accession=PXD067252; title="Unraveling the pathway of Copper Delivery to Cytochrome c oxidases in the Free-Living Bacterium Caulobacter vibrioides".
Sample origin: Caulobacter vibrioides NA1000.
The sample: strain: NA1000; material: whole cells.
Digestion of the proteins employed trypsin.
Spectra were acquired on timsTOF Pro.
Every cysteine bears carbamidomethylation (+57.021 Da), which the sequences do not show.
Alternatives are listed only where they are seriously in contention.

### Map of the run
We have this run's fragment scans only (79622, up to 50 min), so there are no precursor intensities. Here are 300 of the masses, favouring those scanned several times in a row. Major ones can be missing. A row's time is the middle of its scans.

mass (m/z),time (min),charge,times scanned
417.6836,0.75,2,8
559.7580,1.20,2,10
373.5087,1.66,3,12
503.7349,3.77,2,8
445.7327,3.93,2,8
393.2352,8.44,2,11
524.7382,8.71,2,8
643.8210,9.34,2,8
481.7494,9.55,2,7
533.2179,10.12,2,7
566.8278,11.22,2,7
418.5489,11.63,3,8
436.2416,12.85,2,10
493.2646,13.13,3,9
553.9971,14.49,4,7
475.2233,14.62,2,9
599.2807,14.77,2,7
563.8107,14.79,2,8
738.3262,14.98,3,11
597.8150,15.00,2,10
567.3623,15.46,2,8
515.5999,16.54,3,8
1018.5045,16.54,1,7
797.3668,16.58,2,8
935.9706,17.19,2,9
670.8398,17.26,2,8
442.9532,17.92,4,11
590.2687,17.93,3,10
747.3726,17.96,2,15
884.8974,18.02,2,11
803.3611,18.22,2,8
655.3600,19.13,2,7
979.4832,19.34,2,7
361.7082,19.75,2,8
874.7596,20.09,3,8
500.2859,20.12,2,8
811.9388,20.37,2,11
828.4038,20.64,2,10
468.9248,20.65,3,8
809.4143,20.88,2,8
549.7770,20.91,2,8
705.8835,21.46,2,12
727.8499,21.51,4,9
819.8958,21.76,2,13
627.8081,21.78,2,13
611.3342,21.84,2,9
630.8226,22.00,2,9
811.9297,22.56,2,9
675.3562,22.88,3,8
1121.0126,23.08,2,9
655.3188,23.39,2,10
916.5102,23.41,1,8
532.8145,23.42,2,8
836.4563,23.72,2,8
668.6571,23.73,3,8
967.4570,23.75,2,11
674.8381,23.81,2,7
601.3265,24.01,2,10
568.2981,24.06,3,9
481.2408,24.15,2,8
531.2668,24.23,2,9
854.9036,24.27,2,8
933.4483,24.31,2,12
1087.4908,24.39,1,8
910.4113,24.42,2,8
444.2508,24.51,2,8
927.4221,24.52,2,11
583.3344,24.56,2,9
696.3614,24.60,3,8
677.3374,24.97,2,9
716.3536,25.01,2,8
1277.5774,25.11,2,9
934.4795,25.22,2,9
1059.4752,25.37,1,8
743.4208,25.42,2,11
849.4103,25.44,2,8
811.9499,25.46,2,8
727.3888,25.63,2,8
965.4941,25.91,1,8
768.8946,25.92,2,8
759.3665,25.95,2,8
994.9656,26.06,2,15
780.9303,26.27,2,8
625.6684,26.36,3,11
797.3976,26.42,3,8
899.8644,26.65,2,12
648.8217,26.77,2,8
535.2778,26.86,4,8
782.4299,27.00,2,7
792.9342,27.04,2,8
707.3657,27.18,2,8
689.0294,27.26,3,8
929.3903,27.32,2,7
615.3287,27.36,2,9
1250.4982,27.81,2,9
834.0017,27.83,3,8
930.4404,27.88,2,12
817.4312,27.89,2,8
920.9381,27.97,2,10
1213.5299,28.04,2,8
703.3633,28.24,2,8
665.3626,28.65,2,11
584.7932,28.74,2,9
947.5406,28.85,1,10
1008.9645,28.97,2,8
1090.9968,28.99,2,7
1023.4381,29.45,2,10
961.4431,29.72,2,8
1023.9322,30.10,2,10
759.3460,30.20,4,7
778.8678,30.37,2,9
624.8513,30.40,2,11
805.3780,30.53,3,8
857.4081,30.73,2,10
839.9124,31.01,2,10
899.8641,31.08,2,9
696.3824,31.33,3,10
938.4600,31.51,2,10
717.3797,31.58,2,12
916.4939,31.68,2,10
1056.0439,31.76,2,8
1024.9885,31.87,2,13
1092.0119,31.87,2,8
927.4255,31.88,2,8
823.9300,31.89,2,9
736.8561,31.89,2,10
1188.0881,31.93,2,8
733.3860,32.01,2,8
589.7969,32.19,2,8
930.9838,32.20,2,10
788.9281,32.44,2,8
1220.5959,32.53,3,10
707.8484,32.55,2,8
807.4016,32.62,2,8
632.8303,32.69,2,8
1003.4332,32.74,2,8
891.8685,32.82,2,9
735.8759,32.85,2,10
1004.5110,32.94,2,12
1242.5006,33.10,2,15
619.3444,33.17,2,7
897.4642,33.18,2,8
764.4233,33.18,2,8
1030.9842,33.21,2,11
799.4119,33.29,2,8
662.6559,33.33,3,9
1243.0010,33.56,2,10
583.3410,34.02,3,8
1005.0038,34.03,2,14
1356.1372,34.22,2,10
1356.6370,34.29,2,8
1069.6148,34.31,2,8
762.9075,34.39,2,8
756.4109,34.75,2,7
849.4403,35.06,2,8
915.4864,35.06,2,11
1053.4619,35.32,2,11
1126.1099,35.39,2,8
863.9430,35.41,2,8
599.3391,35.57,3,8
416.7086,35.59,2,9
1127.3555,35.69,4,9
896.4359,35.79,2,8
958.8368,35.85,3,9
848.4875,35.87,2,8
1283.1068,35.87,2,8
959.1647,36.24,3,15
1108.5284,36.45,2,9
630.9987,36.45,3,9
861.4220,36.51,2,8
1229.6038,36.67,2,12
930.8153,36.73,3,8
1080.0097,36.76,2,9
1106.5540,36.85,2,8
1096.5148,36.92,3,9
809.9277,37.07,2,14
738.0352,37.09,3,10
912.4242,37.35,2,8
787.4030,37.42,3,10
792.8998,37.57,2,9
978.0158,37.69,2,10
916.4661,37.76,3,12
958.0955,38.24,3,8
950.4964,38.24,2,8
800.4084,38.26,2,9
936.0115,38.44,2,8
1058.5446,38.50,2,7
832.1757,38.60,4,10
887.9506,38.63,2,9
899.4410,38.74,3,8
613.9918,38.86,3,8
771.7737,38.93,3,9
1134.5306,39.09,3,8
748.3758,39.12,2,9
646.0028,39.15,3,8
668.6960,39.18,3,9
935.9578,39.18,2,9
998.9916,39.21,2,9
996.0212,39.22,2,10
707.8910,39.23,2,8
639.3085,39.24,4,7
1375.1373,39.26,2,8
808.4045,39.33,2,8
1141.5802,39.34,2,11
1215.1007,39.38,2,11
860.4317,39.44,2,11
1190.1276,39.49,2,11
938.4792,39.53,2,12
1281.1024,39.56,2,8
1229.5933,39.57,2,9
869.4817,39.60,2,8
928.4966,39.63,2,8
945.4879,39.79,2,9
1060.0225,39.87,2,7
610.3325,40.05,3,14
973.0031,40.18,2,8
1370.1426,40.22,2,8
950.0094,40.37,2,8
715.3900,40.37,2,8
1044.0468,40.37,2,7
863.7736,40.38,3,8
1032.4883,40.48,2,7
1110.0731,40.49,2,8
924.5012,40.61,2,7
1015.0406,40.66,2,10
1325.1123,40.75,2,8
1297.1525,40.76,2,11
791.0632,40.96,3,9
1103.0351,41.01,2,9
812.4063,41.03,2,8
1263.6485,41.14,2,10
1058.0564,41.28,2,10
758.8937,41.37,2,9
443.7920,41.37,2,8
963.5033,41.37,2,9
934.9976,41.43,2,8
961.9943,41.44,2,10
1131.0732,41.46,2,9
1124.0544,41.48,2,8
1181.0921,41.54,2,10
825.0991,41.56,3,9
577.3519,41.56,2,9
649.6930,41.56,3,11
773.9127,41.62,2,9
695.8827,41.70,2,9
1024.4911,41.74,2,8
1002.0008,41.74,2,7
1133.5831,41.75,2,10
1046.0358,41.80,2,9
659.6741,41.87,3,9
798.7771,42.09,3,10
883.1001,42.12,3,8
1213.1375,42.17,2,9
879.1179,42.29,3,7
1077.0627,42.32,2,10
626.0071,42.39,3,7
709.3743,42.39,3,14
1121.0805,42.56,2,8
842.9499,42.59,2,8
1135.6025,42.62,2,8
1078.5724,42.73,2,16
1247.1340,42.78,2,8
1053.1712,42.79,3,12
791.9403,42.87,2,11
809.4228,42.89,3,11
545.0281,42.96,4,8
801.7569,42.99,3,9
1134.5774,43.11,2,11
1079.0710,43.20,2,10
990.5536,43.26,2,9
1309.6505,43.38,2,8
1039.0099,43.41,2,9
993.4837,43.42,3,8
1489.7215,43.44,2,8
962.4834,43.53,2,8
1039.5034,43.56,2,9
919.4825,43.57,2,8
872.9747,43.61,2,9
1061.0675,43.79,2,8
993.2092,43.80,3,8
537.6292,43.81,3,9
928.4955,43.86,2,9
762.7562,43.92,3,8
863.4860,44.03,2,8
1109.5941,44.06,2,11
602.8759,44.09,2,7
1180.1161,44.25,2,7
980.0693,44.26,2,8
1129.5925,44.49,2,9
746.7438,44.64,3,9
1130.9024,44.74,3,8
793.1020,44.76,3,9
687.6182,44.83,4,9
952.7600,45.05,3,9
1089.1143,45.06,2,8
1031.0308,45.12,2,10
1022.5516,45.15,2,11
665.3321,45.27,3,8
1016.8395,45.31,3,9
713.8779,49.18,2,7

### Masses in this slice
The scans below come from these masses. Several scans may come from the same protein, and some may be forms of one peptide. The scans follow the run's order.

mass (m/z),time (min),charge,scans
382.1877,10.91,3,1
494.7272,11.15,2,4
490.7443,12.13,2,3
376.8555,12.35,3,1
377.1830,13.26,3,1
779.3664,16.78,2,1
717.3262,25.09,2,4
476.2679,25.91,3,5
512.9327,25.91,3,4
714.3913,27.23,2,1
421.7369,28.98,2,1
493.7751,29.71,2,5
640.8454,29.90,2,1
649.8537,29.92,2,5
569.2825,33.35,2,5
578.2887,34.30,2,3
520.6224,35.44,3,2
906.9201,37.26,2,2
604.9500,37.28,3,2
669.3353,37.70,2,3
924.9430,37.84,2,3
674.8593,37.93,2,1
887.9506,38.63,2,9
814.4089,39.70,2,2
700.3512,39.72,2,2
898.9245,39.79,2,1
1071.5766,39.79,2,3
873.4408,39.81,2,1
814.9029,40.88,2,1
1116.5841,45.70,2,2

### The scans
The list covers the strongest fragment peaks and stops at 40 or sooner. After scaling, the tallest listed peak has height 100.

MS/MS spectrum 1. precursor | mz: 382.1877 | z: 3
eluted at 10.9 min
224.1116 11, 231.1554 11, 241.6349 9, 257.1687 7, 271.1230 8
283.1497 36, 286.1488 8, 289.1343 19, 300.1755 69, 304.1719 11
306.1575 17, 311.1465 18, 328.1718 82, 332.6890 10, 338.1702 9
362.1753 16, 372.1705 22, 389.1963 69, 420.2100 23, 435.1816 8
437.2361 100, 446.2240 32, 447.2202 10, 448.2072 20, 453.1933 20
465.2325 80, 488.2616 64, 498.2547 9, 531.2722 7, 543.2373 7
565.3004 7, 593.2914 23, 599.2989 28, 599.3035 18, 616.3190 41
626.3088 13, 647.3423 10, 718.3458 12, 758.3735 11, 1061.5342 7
Peak assignments: 306.1575 (y2), 453.1933 (y3), 328.1718 (b3), 465.2325 (b4), 593.2914 (b5), 289.1343 (y2-NH3), 389.1963 (y3-CH4SO), 435.1816 (y3-H2O), 488.2616 (y4-CH4SO), 616.3190 (y5-CH4SO), 311.1465 (b3-NH3), 447.2202 (b4-H2O), 448.2072 (b4-NH3), 224.1116 (b4-H2O 2+), 338.1702 (b6-NH3 2+), 300.1755 (a3), 437.2361 (a4)
Candidates:
1) RGNHQVM[Oxidation]MR [0.98]
Protein: Aconitate hydratase (acnA, A0A0H3CE29)

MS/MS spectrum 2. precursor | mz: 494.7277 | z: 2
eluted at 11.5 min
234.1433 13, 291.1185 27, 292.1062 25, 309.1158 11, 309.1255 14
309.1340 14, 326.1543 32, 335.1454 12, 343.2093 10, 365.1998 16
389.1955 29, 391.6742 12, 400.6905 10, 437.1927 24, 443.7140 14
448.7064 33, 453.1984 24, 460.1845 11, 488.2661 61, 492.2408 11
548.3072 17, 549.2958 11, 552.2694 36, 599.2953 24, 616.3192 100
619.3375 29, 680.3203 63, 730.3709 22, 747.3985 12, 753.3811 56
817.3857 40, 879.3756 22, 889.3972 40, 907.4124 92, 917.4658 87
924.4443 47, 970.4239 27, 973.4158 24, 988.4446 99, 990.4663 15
Against scan 1, this peptide measures about 156.10 Da lighter. Recurring here: that scan's y3. Moved by the same mass: that scan's b4 to 309.1340 (b3 here), b5 to 437.1927 (b4 here).
Peak assignments: 453.1984 (y3), 552.2694 (y4), 680.3203 (y5), 817.3857 (y6), 309.1340 (b3), 437.1927 (b4), 488.2661 (y4-CH4SO), 400.6905 (y6-NH3 2+), 291.1185 (b3-H2O), 292.1062 (b3-NH3)
Candidates:
1) GNHQVMM[Oxidation]R [0.55]
2) GNHQVM[Oxidation]MR [0.45]
Protein: Aconitate hydratase (acnA, A0A0H3CE29)

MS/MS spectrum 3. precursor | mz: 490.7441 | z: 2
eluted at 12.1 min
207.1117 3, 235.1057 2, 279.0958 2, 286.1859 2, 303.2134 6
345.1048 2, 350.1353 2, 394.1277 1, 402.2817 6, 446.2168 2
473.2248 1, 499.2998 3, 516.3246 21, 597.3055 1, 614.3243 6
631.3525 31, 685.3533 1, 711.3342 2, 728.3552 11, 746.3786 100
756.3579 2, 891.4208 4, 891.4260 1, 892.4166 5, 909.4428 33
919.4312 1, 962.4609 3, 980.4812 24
Peak assignments: 303.2134 (y2), 402.2817 (y3), 516.3246 (y4), 631.3525 (y5), 746.3786 (y6), 909.4428 (y7), 235.1057 (b2), 350.1353 (b3), 286.1859 (y2-NH3), 499.2998 (y4-NH3), 614.3243 (y5-NH3), 891.4260 (y7-H2O), 892.4166 (y7-NH3), 446.2168 (y7-H2O 2+), 207.1117 (a2), 980.4812 (precursor), 279.0958 (internal YD), 345.1048 (internal DDN)
Candidates:
1) AYDDNVKR [0.99]
Protein: Aconitate hydratase (acnA, A0A0H3CE29)

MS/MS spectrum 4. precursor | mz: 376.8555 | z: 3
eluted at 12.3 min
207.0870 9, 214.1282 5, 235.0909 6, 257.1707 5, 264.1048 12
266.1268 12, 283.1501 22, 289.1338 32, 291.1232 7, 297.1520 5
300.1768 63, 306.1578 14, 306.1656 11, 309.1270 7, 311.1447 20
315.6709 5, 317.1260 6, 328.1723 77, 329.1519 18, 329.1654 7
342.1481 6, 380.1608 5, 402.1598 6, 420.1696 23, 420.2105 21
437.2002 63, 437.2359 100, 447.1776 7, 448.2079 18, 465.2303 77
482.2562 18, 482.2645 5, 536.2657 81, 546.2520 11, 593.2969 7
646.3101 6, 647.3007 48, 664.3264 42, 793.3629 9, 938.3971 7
Relative to scan 1, this peptide measures about 16.00 Da lighter. Recurring here: scan 1's b3, b4, b5 and y2. Moved by the same mass: scan 1's y3 to 437.2002.
Peak assignments: 306.1578 (y2), 437.2002 (y3), 536.2657 (y4), 664.3264 (y5), 214.1282 (b2), 328.1723 (b3), 465.2303 (b4), 593.2969 (b5), 297.1520 (b5 2+), 289.1338 (y2-NH3), 420.1696 (y3-NH3), 647.3007 (y5-NH3), 311.1447 (b3-NH3), 448.2079 (b4-NH3), 300.1768 (a3), 437.2359 (a4), 266.1268 (internal HQ)
Candidates:
1) RGNHQVMMR [0.99]
Protein: Aconitate hydratase (acnA, A0A0H3CE29)

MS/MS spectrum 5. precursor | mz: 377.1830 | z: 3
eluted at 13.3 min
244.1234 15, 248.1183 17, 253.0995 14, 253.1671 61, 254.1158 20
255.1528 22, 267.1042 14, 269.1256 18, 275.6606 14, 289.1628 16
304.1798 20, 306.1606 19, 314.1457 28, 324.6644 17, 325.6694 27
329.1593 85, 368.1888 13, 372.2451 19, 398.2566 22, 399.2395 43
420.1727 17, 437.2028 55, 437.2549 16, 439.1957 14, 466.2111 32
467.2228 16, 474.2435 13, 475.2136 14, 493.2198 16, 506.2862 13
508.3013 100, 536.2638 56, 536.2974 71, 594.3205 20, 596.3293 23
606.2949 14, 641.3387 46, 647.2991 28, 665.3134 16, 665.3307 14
Relative to scan 4, this peptide measures about 0.98 Da heavier. Recurring here: scan 4's y2, y3 and y4. Shifted by that mass: that scan's b3 to 329.1593, b4 to 466.2111.
Peak assignments: 306.1606 (y2), 437.2028 (y3), 536.2638 (y4), 329.1593 (b3), 466.2111 (b4), 420.1727 (y3-NH3), 647.2991 (y5-NH3)
Candidates:
1) RGN[Deamidated]HQVMMR [0.85]
2) RGNHQ[Deamidated]VMMR [0.10]
Protein: Aconitate hydratase (acnA, A0A0H3CE29)

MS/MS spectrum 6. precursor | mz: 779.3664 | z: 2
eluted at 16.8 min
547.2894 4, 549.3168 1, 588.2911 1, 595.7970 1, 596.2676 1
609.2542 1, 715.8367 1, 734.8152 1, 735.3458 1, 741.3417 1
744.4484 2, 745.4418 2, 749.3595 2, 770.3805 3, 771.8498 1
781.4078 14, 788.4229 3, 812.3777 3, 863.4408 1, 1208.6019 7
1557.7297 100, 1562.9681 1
Peak assignments: 596.2676 (y4), 547.2894 (y8 2+), 1208.6019 (y9), 735.3458 (y5-NH3), 863.4408 (y6-NH3), 595.7970 (y9-H2O 2+), 1557.7297 (precursor)
Candidates:
1) AYDDNVKREYER [0.90]
Protein: Aconitate hydratase (acnA, A0A0H3CE29)

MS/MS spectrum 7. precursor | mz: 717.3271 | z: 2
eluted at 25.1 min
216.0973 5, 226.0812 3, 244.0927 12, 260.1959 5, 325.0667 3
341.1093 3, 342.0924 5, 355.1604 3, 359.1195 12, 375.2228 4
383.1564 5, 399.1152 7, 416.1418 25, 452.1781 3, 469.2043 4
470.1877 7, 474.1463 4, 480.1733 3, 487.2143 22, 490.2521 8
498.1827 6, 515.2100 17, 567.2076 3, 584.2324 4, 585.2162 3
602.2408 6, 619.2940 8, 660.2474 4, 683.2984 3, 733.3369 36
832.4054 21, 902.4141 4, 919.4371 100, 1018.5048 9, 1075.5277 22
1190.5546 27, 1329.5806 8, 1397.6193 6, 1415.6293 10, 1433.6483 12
Peak assignments: 260.1959 (y2), 375.2228 (y3), 490.2521 (y4), 619.2940 (y5), 733.3369 (y6), 832.4054 (y7), 919.4371 (y8), 1018.5048 (y9), 1075.5277 (y10), 1190.5546 (y11), 244.0927 (b2), 359.1195 (b3), 416.1418 (b4), 515.2100 (b5), 602.2408 (b6), 902.4141 (y8-NH3), 226.0812 (b2-H2O), 341.1093 (b3-H2O), 342.0924 (b3-NH3), 399.1152 (b4-NH3), 498.1827 (b5-NH3), 584.2324 (b6-H2O), 585.2162 (b6-NH3), 683.2984 (b7-H2O), 216.0973 (a2), 487.2143 (a5), 1433.6483 (precursor), 474.1463 (internal NEDD)
Candidates:
1) NEDGVSVNEDDLK [0.99]
Protein: Aconitate hydratase (acnA, A0A0H3CE29)

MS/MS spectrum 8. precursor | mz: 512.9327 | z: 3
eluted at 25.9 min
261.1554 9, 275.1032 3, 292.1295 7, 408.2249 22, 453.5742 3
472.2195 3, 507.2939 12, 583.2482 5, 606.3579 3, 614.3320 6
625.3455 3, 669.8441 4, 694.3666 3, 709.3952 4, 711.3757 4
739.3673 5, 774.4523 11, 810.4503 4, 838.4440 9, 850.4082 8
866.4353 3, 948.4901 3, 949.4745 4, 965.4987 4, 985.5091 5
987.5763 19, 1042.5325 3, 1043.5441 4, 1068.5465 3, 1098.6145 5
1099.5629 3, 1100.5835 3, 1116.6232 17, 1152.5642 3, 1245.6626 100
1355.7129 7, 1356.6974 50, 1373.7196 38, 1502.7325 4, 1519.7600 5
Peak assignments: 261.1554 (y3), 408.2249 (y4), 507.2939 (y5), 606.3579 (y6), 774.4523 (y8), 987.5763 (y10), 1116.6232 (y11), 1245.6626 (y12), 1373.7196 (y13), 292.1295 (b2), 1098.6145 (y11-H2O), 614.3320 (y12-H2O 2+), 1355.7129 (y13-H2O), 1356.6974 (y13-NH3), 275.1032 (b2-NH3), 472.2195 (internal EEGR)
Candidates:
1) YQEEGRPAVVFGGK [0.99]
Protein: Aconitate hydratase (acnA, A0A0H3CE29)

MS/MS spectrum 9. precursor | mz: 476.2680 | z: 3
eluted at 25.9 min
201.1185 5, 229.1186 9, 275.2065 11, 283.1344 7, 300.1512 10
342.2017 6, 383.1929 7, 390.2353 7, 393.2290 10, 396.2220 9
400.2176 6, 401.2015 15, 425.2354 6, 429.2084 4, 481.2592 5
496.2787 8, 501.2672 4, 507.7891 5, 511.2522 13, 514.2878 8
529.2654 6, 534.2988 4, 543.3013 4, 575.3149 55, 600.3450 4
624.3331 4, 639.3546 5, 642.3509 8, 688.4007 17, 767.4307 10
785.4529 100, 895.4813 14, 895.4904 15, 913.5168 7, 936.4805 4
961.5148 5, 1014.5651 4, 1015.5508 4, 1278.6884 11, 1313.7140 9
Peak assignments: 275.2065 (y2), 390.2353 (y3), 575.3149 (y5), 688.4007 (y6), 785.4529 (y7), 393.2290 (y7 2+), 913.5168 (y8), 1014.5651 (y9), 507.7891 (y9 2+), 543.3013 (y10 2+), 1313.7140 (y12), 229.1186 (b2), 342.2017 (b3), 514.2878 (b5), 642.3509 (b6), 501.2672 (y4-NH3), 767.4307 (y7-H2O), 895.4904 (y8-H2O), 534.2988 (y10-H2O 2+), 496.2787 (b5-H2O), 624.3331 (b6-H2O), 396.2220 (internal QPIG), 401.2015 (internal DLAT), 429.2084 (internal GQDK), 511.2522 (internal PIGQD)
Candidates:
1) IDLATQPIGQDKK [0.99]
Protein: Aconitate hydratase (acnA, A0A0H3CE29)

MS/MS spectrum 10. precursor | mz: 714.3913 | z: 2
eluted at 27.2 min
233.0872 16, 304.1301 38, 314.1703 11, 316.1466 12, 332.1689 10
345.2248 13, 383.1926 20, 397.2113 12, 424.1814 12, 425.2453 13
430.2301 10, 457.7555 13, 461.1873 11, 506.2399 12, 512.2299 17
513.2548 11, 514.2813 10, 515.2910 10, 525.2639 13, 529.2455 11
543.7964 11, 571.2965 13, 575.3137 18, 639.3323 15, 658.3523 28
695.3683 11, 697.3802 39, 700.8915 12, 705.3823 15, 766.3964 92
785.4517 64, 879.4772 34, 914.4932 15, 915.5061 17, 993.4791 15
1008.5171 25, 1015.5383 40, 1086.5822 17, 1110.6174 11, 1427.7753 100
Relative to scan 9, the neutral mass is about 0.99 Da heavier. Recurring here: that scan's b5, y5 and y7. Moved by the same mass, divided by the ion's charge: scan 9's y8 to 914.4932, y9 to 1015.5383, y10 2+ to 543.7964.
Peak assignments: 575.3137 (y5), 785.4517 (y7), 914.4932 (y8), 457.7555 (y8 2+), 1015.5383 (y9), 1086.5822 (y10), 543.7964 (y10 2+), 514.2813 (b5), 705.3823 (precursor-H2O 2+), 1427.7753 (precursor), 397.2113 (internal Q[Deamidated]PIG)
Candidates:
1) IDLATQ[Deamidated]PIGQDKK [0.85]
2) anything else [0.15]
Protein: Aconitate hydratase (acnA, A0A0H3CE29)

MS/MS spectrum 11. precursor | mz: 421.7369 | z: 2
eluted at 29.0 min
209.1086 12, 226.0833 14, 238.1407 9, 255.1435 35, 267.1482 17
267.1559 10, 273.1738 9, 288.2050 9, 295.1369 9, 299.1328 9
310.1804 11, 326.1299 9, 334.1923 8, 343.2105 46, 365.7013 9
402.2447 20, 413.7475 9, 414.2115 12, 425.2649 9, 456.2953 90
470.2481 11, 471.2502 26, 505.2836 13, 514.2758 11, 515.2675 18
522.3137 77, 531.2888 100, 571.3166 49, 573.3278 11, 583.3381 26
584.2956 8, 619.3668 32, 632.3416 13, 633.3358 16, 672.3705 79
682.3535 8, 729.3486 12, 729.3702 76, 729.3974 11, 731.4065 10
Peak assignments: 343.2105 (y3), 456.2953 (y4), 672.3705 (y6), 571.3166 (b6), 255.1435 (y2-NH3)
Candidates:
1) GLTDLAPR [0.90]
Protein: Aconitate hydratase (acnA, A0A0H3CE29)

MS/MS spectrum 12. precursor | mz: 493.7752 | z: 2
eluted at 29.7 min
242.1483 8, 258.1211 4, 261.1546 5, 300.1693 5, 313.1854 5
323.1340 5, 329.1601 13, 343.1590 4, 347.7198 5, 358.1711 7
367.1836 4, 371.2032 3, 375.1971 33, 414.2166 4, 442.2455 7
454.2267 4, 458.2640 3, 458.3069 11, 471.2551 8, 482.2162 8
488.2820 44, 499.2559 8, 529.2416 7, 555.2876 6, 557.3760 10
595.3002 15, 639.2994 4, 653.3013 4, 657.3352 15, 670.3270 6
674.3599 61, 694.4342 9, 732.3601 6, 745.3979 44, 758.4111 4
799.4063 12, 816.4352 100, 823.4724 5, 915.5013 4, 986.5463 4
Peak assignments: 261.1546 (y2), 375.1971 (y3), 488.2820 (y4), 674.3599 (y5), 745.3979 (y6), 816.4352 (y7), 915.5013 (y8), 242.1483 (b3), 313.1854 (b4), 358.1711 (y3-NH3), 471.2551 (y4-NH3), 657.3352 (y5-NH3), 799.4063 (y7-NH3), 258.1211 (internal AW), 300.1693 (internal WL), 329.1601 (internal AAW), 442.2455 (internal AAWL)
Candidates:
1) AVAAWLNNK [0.99]
Protein: Aconitate hydratase (acnA, A0A0H3CE29)

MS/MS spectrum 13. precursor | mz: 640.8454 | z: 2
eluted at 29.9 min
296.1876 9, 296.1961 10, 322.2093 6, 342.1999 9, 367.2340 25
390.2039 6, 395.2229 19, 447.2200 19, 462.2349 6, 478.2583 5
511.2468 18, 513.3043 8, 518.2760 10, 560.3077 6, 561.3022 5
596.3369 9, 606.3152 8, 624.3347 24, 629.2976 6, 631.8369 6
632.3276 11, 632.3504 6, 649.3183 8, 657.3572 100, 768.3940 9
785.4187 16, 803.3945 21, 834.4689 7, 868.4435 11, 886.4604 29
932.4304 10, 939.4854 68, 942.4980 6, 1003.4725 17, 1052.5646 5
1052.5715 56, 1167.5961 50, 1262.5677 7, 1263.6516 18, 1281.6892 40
Peak assignments: none made
Candidates: not identified

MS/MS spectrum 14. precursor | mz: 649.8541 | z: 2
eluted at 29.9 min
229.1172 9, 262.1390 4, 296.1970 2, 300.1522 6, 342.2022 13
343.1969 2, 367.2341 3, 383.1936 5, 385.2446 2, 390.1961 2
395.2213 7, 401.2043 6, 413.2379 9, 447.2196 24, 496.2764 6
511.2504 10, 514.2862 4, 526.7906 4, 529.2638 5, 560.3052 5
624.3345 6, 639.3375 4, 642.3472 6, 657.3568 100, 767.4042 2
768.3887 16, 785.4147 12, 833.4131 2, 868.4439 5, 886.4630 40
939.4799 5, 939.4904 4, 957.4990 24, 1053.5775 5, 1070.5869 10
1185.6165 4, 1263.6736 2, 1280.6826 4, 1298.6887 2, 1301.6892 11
Compared with scan 9, this peptide measures about 128.09 Da lighter. Shared peaks include scan 9's b2, b3, b5 and b6. Moved by the same mass: scan 9's y3 to 262.1390 (y2 here), y5 to 447.2196 (y4 here), y6 to 560.3052 (y5 here), y7 to 657.3568 (y6 here), y8 to 785.4147 (y7 here).
Peak assignments: 262.1390 (y2), 390.1961 (y3), 447.2196 (y4), 560.3052 (y5), 657.3568 (y6), 785.4147 (y7), 886.4630 (y8), 957.4990 (y9), 1070.5869 (y10), 1185.6165 (y11), 229.1172 (b2), 342.2022 (b3), 413.2379 (b4), 514.2862 (b5), 642.3472 (b6), 639.3375 (y6-H2O), 767.4042 (y7-H2O), 768.3887 (y7-NH3), 868.4439 (y8-H2O), 939.4904 (y9-H2O), 526.7906 (y10-H2O 2+), 496.2764 (b5-H2O), 624.3345 (b6-H2O), 385.2446 (a4), 1298.6887 (precursor), 401.2043 (internal DLAT), 511.2504 (internal PIGQD)
Candidates:
1) IDLATQPIGQDK [0.99]
Protein: Aconitate hydratase (acnA, A0A0H3CE29)

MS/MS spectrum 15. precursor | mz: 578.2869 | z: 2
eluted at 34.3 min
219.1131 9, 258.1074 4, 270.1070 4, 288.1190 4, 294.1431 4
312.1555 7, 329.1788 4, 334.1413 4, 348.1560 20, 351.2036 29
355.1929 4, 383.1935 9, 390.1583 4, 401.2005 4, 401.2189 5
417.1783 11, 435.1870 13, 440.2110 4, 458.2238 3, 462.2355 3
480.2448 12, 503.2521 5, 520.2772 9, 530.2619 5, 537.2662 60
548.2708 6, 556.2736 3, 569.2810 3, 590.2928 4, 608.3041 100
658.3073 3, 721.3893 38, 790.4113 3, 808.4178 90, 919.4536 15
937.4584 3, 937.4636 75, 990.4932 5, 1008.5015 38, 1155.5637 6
Peak assignments: 351.2036 (y3), 480.2448 (y4), 537.2662 (y5), 608.3041 (y6), 721.3893 (y7), 808.4178 (y8), 937.4636 (y9), 1008.5015 (y10), 219.1131 (b2), 348.1560 (b3), 435.1870 (b4), 548.2708 (b5), 462.2355 (y4-H2O), 590.2928 (y6-H2O), 790.4113 (y8-H2O), 919.4536 (y9-H2O), 990.4932 (y10-H2O), 417.1783 (b4-H2O), 530.2619 (b5-H2O), 520.2772 (a5), 569.2810 (precursor-H2O 2+), 1155.5637 (precursor), 258.1074 (internal AGE), 270.1070 (internal AES-H2O), 288.1190 (internal AES), 334.1413 (internal GEF), 401.2005 (internal AESL)
Candidates:
1) FAESLAGEFGK [0.99]
Protein: Aconitate hydratase (acnA, A0A0H3CE29)

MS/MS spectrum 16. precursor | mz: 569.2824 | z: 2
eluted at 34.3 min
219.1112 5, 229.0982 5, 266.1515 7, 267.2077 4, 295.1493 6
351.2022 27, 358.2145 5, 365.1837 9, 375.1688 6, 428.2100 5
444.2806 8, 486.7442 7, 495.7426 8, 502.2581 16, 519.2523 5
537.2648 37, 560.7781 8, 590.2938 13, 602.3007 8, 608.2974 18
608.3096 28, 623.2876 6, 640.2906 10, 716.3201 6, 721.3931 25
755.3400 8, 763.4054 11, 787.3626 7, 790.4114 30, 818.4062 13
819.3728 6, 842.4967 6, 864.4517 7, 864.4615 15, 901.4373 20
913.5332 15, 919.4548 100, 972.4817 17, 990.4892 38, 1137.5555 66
Against scan 15, the neutral mass is about 18.01 Da lighter. The peaks in common include scan 15's b2, y3, y5, y6 and y7. Shifted by that mass: scan 15's y8 to 790.4114, y9 to 919.4548, y10 to 990.4892.
Peak assignments: 351.2022 (y3), 537.2648 (y5), 608.3096 (y6), 721.3931 (y7), 790.4114 (y8), 919.4548 (y9), 990.4892 (y10), 495.7426 (y10 2+), 219.1112 (b2), 787.3626 (b8), 519.2523 (y5-H2O), 590.2938 (y6-H2O), 901.4373 (y9-H2O), 972.4817 (y10-H2O), 486.7442 (y10-H2O 2+), 560.7781 (precursor-NH3 2+), 1137.5555 (precursor)
Candidates:
1) FAES[Dehydrated]LAGEFGK [0.90]
Protein: Aconitate hydratase (acnA, A0A0H3CE29)

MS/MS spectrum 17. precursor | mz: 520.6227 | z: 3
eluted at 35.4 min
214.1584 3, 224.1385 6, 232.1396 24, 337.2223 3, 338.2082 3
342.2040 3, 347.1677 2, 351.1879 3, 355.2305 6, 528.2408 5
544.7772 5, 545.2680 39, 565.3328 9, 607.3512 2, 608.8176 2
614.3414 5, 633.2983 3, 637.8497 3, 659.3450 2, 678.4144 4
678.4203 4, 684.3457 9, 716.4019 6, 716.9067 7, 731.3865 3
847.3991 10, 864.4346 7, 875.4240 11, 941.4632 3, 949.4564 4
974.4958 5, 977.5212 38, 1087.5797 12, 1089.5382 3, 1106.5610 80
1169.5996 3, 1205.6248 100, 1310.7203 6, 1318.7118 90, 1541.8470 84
Peak assignments: 232.1396 (y2), 347.1677 (y3), 545.2680 (y5), 351.1879 (y6 2+), 864.4346 (y7), 977.5212 (y8), 1106.5610 (y9), 1205.6248 (y10), 1318.7118 (y11), 716.4019 (y12 2+), 355.2305 (b3), 607.3512 (b10 2+), 528.2408 (y5-NH3), 684.3457 (y6-NH3), 847.3991 (y7-NH3), 1089.5382 (y9-NH3), 544.7772 (y9-H2O 2+), 224.1385 (b2-H2O), 337.2223 (b3-H2O), 338.2082 (b3-NH3), 565.3328 (b5-H2O), 678.4203 (b6-H2O), 1310.7203 (b11-H2O), 342.2040 (internal IVE), 716.9067 (y12 2+ isotope)
Candidates:
1) QLIVELYRPTDGR [0.99]
Protein: Aconitate hydratase (acnA, A0A0H3CE29)

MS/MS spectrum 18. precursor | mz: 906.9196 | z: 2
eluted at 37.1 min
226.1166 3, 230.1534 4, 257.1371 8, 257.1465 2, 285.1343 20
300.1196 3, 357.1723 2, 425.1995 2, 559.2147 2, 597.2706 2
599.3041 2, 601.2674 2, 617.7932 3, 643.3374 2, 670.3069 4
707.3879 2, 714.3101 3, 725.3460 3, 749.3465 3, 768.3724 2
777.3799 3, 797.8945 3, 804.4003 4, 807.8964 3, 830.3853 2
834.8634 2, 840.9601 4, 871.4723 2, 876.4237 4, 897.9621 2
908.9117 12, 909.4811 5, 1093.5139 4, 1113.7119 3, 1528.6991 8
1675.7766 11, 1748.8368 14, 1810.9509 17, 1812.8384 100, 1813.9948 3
Peak assignments: 714.3101 (y6), 1528.6991 (y14), 1675.7766 (y15), 285.1343 (b2), 768.3724 (b7), 257.1371 (a2), 1812.8384 (precursor)
Candidates:
1) HFPTGEVMSIYDAAM[Oxidation]K [0.85]
2) HFPTGEVM[Oxidation]SIYDAAMK [0.05]
Protein: Aconitate hydratase (acnA, A0A0H3CE29)

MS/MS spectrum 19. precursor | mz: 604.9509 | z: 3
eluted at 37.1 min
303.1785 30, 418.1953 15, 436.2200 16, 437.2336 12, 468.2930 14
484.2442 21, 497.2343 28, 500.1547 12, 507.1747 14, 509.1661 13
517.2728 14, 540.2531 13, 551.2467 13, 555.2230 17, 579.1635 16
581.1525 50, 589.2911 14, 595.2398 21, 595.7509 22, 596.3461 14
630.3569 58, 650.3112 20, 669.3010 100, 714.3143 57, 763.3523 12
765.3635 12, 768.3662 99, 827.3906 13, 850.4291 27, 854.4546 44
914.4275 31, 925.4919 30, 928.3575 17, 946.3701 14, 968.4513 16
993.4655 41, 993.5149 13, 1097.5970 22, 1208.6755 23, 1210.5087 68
Peak assignments: 436.2200 (y4), 551.2467 (y5), 714.3143 (y6), 827.3906 (y7), 914.4275 (y8), 540.2531 (b5), 669.3010 (b6), 768.3662 (b7), 650.3112 (y6-CH4SO), 850.4291 (y8-CH4SO)
Candidates:
1) HFPTGEVMSIYDAAM[Oxidation]K [0.99]
Protein: Aconitate hydratase (acnA, A0A0H3CE29)

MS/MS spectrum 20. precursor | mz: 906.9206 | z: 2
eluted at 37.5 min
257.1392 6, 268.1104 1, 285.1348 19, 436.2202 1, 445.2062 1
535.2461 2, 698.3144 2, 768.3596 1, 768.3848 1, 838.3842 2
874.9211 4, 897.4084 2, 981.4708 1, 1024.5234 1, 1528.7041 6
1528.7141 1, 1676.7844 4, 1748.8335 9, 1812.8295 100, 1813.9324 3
The same precursor as scan 18 and at about the same time. A modification may sit on another residue here, which would move the fragments between the two sites. Recurring here: that scan's b2, b7 and y14.
Peak assignments: 535.2461 (y5), 698.3144 (y6), 1528.7041 (y14), 838.3842 (y15 2+), 285.1348 (b2), 768.3596 (b7), 981.4708 (y9-CH4SO), 897.4084 (b8-H2O), 257.1392 (a2), 1812.8295 (precursor)
Candidates:
1) HFPTGEVM[Oxidation]SIYDAAMK [0.80]
2) HFPTGEVMSIYDAAM[Oxidation]K [0.05]
Protein: Aconitate hydratase (acnA, A0A0H3CE29)

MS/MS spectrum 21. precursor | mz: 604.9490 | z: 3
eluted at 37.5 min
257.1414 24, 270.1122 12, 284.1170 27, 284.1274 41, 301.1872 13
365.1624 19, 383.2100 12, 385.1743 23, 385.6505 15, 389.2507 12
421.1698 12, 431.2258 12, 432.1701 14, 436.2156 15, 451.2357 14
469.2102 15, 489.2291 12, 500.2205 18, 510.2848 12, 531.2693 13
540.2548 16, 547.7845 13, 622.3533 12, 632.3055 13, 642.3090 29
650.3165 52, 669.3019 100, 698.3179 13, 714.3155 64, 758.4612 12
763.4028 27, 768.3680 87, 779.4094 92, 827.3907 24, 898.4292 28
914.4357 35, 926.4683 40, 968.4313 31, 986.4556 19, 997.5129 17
The same precursor as scan 19 and at about the same time. Shared peaks include scan 19's b5, b6, b7, y4, y6, y7 and y8.
Peak assignments: 436.2156 (y4), 714.3155 (y6), 827.3907 (y7), 914.4357 (y8), 540.2548 (b5), 669.3019 (b6), 768.3680 (b7), 986.4556 (b9), 301.1872 (y3-CH4SO), 650.3165 (y6-CH4SO), 763.4028 (y7-CH4SO), 968.4313 (b9-H2O), 257.1414 (a2), 385.1743 (internal PTGE), 421.1698 (internal YDAA)
Candidates:
1) HFPTGEVMSIYDAAM[Oxidation]K [0.90]
Protein: Aconitate hydratase (acnA, A0A0H3CE29)

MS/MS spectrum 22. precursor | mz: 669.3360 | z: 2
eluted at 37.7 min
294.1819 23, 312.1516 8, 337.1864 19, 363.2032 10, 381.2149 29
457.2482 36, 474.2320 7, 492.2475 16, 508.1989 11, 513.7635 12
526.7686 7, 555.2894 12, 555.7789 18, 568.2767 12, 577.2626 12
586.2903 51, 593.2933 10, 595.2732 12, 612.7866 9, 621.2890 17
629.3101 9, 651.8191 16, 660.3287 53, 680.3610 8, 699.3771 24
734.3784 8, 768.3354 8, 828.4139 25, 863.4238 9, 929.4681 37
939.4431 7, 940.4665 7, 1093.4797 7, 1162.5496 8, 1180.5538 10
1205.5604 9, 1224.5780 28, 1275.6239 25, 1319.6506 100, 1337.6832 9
Peak assignments: 294.1819 (y2), 457.2482 (y3), 586.2903 (y4), 699.3771 (y5), 828.4139 (y6), 929.4681 (y7), 513.7635 (y8 2+), 555.2894 (y9 2+), 1224.5780 (y10), 612.7866 (y10 2+), 312.1516 (b3), 568.2767 (y4-H2O), 492.2475 (b5-H2O), 621.2890 (b6-H2O), 734.3784 (b7-H2O), 863.4238 (b8-H2O), 660.3287 (precursor-H2O 2+)
Candidates:
1) IDT[Dehydrated]PTELEYFK [0.75]
2) ID[Dehydrated]TPTELEYFK [0.15]
Protein: Aconitate hydratase (acnA, A0A0H3CE29)

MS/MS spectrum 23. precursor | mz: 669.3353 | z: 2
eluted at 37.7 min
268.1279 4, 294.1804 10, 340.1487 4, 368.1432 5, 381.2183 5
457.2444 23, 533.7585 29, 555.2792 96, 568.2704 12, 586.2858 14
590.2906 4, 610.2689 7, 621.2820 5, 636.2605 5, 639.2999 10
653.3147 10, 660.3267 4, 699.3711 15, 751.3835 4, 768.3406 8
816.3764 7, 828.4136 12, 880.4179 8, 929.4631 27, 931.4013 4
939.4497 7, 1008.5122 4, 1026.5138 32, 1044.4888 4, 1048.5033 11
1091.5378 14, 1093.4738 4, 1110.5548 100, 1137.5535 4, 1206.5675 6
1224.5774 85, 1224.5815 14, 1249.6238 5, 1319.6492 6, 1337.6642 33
Peak assignments: 294.1804 (y2), 457.2444 (y3), 586.2858 (y4), 699.3711 (y5), 828.4136 (y6), 929.4631 (y7), 1026.5138 (y8), 555.2792 (y9 2+), 1224.5774 (y10), 639.2999 (b6), 1044.4888 (b9), 568.2704 (y4-H2O), 1008.5122 (y8-H2O), 1091.5378 (y9-H2O), 1206.5675 (y10-H2O), 621.2820 (b6-H2O), 660.3267 (precursor-H2O 2+), 1337.6642 (precursor)
Candidates:
1) IDT[Dehydrated]PTELEYFK [0.90]
Protein: Aconitate hydratase (acnA, A0A0H3CE29)

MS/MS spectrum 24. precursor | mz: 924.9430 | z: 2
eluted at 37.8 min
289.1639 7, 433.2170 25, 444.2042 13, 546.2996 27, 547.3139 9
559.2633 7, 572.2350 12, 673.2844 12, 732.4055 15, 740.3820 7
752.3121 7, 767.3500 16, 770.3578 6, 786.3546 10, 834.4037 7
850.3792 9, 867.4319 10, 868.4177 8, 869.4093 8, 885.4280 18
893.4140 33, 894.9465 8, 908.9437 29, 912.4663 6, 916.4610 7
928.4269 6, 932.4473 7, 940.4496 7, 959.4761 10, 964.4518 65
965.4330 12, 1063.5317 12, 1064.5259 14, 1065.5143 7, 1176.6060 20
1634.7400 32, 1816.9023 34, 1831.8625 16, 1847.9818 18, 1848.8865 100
Peak assignments: none made
Candidates: unknown

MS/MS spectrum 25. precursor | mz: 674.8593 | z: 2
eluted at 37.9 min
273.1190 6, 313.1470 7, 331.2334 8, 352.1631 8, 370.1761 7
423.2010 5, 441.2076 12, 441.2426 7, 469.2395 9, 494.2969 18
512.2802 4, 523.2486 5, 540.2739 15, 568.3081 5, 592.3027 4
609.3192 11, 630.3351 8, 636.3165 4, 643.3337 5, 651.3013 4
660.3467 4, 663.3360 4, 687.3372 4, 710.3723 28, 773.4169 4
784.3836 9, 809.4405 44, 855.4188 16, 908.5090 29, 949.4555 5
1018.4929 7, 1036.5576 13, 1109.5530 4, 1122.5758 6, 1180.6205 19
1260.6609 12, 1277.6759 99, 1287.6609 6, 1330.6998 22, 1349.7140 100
Peak assignments: 331.2334 (y3), 494.2969 (y4), 609.3192 (y5), 710.3723 (y6), 809.4405 (y7), 908.5090 (y8), 1036.5576 (y9), 1180.6205 (y11), 1277.6759 (y12), 313.1470 (b4), 441.2076 (b5), 540.2739 (b6), 855.4188 (b9), 1018.4929 (b10), 592.3027 (y5-NH3), 1260.6609 (y12-NH3), 630.3351 (y12-H2O 2+), 423.2010 (b5-H2O), 523.2486 (b6-NH3), 512.2802 (a6), 273.1190 (internal GSQ), 469.2395 (internal PGSQV), 568.3081 (internal PGSQVV)
Candidates:
1) APGSQVVTDYLAK [0.99]
Protein: Aconitate hydratase (acnA, A0A0H3CE29)

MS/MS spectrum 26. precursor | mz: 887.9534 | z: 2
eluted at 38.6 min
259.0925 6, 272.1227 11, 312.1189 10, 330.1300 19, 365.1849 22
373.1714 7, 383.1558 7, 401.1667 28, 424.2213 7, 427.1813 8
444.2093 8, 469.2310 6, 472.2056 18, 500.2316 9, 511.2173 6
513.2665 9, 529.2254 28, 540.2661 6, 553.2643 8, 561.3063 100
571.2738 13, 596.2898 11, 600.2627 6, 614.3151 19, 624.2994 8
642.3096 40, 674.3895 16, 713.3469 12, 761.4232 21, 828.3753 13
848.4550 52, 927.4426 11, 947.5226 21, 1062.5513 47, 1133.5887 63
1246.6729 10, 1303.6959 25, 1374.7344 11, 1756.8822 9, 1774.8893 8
Peak assignments: 365.1849 (y3), 561.3063 (y5), 674.3895 (y6), 761.4232 (y7), 848.4550 (y8), 947.5226 (y9), 1062.5513 (y10), 1133.5887 (y11), 1246.6729 (y12), 1303.6959 (y13), 1374.7344 (y14), 272.1227 (b3), 401.1667 (b4), 472.2056 (b5), 529.2254 (b6), 642.3096 (b7), 713.3469 (b8), 828.3753 (b9), 927.4426 (b10), 383.1558 (b4-H2O), 511.2173 (b6-H2O), 624.2994 (b7-H2O), 373.1714 (a4), 444.2093 (a5), 614.3151 (a7), 1774.8893 (precursor), 259.0925 (internal EE), 312.1189 (internal AEE-H2O), 330.1300 (internal AEE)
Candidates:
1) AAEEAGLADVSSLPVSMK [0.99]
Protein: Aconitate hydratase (acnA, A0A0H3CE29)

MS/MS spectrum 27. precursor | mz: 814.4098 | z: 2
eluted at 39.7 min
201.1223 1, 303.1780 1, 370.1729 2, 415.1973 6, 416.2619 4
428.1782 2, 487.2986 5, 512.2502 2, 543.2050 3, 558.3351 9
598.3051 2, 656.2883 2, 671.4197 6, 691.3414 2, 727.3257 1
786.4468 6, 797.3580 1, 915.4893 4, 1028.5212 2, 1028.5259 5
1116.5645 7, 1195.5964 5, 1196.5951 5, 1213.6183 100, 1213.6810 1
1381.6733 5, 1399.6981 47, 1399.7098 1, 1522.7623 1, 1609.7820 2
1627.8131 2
Peak assignments: 303.1780 (y2), 416.2619 (y3), 487.2986 (y4), 558.3351 (y5), 671.4197 (y6), 786.4468 (y7), 915.4893 (y8), 1116.5645 (y10), 1213.6183 (y11), 1399.6981 (y12), 415.1973 (b3), 512.2502 (b4), 1195.5964 (y11-H2O), 1196.5951 (y11-NH3), 598.3051 (y11-H2O 2+), 1381.6733 (y12-H2O), 691.3414 (y12-H2O 2+), 201.1223 (a2), 1627.8131 (precursor), 428.1782 (internal PSNE), 543.2050 (internal PSNED), 656.2883 (internal PSNEDI)
Candidates:
1) DIWPSNEDIAALQR [0.99]
Protein: Aconitate hydratase (acnA, A0A0H3CE29)

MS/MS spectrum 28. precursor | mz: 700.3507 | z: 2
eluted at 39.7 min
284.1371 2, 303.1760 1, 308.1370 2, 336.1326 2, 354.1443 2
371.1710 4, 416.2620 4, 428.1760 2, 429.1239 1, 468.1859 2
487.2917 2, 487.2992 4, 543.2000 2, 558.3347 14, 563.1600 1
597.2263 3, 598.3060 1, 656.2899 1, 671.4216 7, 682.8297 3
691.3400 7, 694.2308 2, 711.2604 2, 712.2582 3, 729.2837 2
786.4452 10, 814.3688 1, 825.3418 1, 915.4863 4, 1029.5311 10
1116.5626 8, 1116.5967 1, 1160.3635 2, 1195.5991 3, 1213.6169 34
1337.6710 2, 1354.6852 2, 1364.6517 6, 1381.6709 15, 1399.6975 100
Relative to scan 27, the neutral mass is about 228.12 Da lighter. Recurring here: scan 27's y3, y4, y5, y6, y7, y8, y10 and y11. Shifted by that mass: scan 27's b4 to 284.1371 (b2 here).
Peak assignments: 303.1760 (y2), 416.2620 (y3), 487.2992 (y4), 558.3347 (y5), 671.4216 (y6), 786.4452 (y7), 915.4863 (y8), 1029.5311 (y9), 1116.5626 (y10), 1213.6169 (y11), 284.1371 (b2), 371.1710 (b3), 729.2837 (b6), 1195.5991 (y11-H2O), 598.3060 (y11-H2O 2+), 468.1859 (b4-NH3), 597.2263 (b5-NH3), 712.2582 (b6-NH3), 825.3418 (b7-NH3), 691.3400 (precursor-H2O 2+), 1399.6975 (precursor), 428.1760 (internal PSNE), 543.2000 (internal PSNED), 656.2899 (internal PSNEDI)
Candidates:
1) WPSNEDIAALQR [0.99]
Protein: Aconitate hydratase (acnA, A0A0H3CE29)

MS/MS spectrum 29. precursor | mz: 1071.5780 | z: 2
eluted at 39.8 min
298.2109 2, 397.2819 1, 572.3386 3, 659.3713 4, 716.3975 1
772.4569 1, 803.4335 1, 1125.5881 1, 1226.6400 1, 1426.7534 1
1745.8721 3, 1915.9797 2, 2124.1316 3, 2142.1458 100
Peak assignments: 572.3386 (y6), 659.3713 (y7), 772.4569 (y8), 1125.5881 (y11), 1226.6400 (y12), 1426.7534 (y14), 1745.8721 (y17), 1915.9797 (y19), 298.2109 (b3), 397.2819 (b4), 716.3975 (b7), 803.4335 (b8), 2142.1458 (precursor)
Candidates:
1) ILAVFGDSITTDHISPAGSIK [0.99]
Protein: Aconitate hydratase (acnA, A0A0H3CE29)

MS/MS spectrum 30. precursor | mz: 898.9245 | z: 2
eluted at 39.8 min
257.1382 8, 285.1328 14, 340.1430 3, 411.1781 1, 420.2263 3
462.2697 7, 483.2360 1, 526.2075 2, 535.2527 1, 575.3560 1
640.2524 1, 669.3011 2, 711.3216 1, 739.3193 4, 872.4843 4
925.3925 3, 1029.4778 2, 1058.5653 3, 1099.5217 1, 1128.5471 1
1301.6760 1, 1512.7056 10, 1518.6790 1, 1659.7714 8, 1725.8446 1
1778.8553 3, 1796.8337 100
Relative to scan 18, this peptide measures about 15.99 Da lighter. Recurring here: scan 18's b2. Moved by the same mass: that scan's y14 to 1512.7056, y15 to 1659.7714.
Peak assignments: 420.2263 (y4), 535.2527 (y5), 1029.4778 (y9), 1128.5471 (y10), 1512.7056 (y14), 1659.7714 (y15), 285.1328 (b2), 483.2360 (b4), 669.3011 (b6), 1099.5217 (b10), 257.1382 (a2), 1796.8337 (precursor)
Candidates:
1) HFPTGEVMSIYDAAMK [0.99]
Protein: Aconitate hydratase (acnA, A0A0H3CE29)
Likely co-fragmented peptide: AHMADNVWPAEIPAFK/2 at m/z 898.94, with 340.1430 (b3), 411.1781 (b4), 462.2697 (y4), 526.2075 (b5), 575.3560 (y5), 640.2524 (b6), 739.3193 (b7), 872.4843 (y8), 925.3925 (b8), 1058.5653 (y9), 1725.8446 (y15)

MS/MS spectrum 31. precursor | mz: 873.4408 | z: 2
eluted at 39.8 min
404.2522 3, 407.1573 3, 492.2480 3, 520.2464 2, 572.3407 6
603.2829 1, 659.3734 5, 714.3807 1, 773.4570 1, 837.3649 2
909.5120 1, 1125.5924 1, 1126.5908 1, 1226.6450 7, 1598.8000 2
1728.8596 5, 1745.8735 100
Relative to scan 29, the neutral mass is about 396.27 Da lighter. The peaks in common include scan 29's y6, y7, y11 and y12. Moved by the same mass: that scan's b8 to 407.1573 (b4 here).
Peak assignments: 404.2522 (y4), 572.3407 (y6), 659.3734 (y7), 909.5120 (y9), 1125.5924 (y11), 1226.6450 (y12), 1598.8000 (y16), 407.1573 (b4), 520.2464 (b5), 837.3649 (b8), 603.2829 (b6-H2O), 492.2480 (a5), 1745.8735 (precursor), 1126.5908 (y11 isotope)
Candidates:
1) FGDSITTDHISPAGSIK [0.99]
Protein: Aconitate hydratase (acnA, A0A0H3CE29)

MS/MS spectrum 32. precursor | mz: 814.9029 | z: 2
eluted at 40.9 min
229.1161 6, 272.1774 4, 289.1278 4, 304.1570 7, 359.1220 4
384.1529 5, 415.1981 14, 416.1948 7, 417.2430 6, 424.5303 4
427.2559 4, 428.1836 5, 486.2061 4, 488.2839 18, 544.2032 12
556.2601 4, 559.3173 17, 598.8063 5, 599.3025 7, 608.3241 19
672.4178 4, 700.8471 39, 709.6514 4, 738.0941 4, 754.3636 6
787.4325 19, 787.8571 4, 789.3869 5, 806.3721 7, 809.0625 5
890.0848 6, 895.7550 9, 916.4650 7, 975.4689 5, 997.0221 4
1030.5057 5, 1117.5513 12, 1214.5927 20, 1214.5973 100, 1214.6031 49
Relative to scan 27, the neutral mass is about 0.99 Da heavier. Recurring here: scan 27's b3. Moved by the same mass: scan 27's y2 to 304.1570, y3 to 417.2430, y4 to 488.2839, y5 to 559.3173, y7 to 787.4325.
Peak assignments: 304.1570 (y2), 417.2430 (y3), 488.2839 (y4), 559.3173 (y5), 787.4325 (y7), 916.4650 (y8), 1030.5057 (y9), 1117.5513 (y10), 1214.6031 (y11), 700.8471 (y12 2+), 229.1161 (b2), 415.1981 (b3), 598.8063 (y11-H2O 2+), 599.3025 (y11-NH3 2+), 806.3721 (precursor-NH3 2+), 359.1220 (internal NED)
Candidates:
1) DIWPSNEDIAALQ[Deamidated]R [0.99]
Protein: Aconitate hydratase (acnA, A0A0H3CE29)

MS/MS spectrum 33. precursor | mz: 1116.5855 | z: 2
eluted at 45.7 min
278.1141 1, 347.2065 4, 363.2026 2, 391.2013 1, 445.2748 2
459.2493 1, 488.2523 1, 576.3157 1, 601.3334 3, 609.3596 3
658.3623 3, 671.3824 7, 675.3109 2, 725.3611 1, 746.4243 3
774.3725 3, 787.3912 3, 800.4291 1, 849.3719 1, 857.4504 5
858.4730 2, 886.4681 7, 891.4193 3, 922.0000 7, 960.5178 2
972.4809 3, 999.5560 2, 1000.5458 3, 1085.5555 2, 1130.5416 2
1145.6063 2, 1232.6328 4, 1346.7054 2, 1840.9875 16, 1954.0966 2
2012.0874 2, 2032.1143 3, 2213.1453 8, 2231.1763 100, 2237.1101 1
Peak assignments: 445.2748 (y4), 576.3157 (y5), 746.4243 (y7), 1145.6063 (y11), 1232.6328 (y12), 1840.9875 (y18), 1954.0966 (y19), 278.1141 (b3), 391.2013 (b4), 488.2523 (b5), 601.3334 (b6), 658.3623 (b7), 787.3912 (b8), 886.4681 (b9), 999.5560 (b10), 363.2026 (a4), 858.4730 (a9), 2231.1763 (precursor), 609.3596 (internal PIGEVI)
Candidates:
1) GYGLPIGEVISEGNVGLMQAVK with an M+1 precursor [0.90]
Protein: RNA polymerase sigma factor RpoH (rpoH, B8H3C3)

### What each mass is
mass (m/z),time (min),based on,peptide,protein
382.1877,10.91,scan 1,RGNHQVM[Oxidation]MR,acnA
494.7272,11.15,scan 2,GNHQVMM[Oxidation]R (site uncertain),acnA
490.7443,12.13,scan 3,AYDDNVKR,acnA
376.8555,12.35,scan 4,RGNHQVMMR,acnA
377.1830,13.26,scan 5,RGN[Deamidated]HQVMMR (site uncertain),acnA
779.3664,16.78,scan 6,AYDDNVKREYER,acnA
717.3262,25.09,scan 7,NEDGVSVNEDDLK,acnA
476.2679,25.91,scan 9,IDLATQPIGQDKK,acnA
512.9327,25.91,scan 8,YQEEGRPAVVFGGK,acnA
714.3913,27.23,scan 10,IDLATQ[Deamidated]PIGQDKK,acnA
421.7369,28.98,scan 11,GLTDLAPR,acnA
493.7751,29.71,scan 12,AVAAWLNNK,acnA
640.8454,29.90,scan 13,unassigned,-
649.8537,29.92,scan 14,IDLATQPIGQDK,acnA
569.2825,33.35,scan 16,FAES[Dehydrated]LAGEFGK,acnA
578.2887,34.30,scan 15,FAESLAGEFGK,acnA
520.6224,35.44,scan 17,QLIVELYRPTDGR,acnA
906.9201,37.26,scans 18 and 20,HFPTGEVMSIYDAAM[Oxidation]K (site uncertain),acnA
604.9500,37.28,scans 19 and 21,HFPTGEVMSIYDAAM[Oxidation]K,acnA
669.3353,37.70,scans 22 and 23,IDT[Dehydrated]PTELEYFK,acnA
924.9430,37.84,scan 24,unassigned,-
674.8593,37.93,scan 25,APGSQVVTDYLAK,acnA
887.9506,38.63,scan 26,AAEEAGLADVSSLPVSMK,acnA
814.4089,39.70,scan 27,DIWPSNEDIAALQR,acnA
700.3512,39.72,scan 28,WPSNEDIAALQR,acnA
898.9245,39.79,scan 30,HFPTGEVMSIYDAAMK,acnA
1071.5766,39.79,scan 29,ILAVFGDSITTDHISPAGSIK,acnA
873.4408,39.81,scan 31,FGDSITTDHISPAGSIK,acnA
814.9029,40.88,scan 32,DIWPSNEDIAALQ[Deamidated]R,acnA
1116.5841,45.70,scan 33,GYGLPIGEVISEGNVGLMQAVK with an M+1 precursor,rpoH

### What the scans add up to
- Scans 1, 2, 3, 4, 5, 6, 7, 8, 9, 10, 11, 12, 14, 15, 16, 17, 18, 19, 20, 21, 22, 23, 25, 26, 27, 28, 29, 30, 31 and 32: 20 peptides of Aconitate hydratase (acnA, A0A0H3CE29). These scans cover residues 27-44, 53-74, 143-154, 396-406, 471-483, 567-579, 587-600, 666-686, 712-720, 743-772, 838-845, 847-859 and 869-879 of its 895 residues.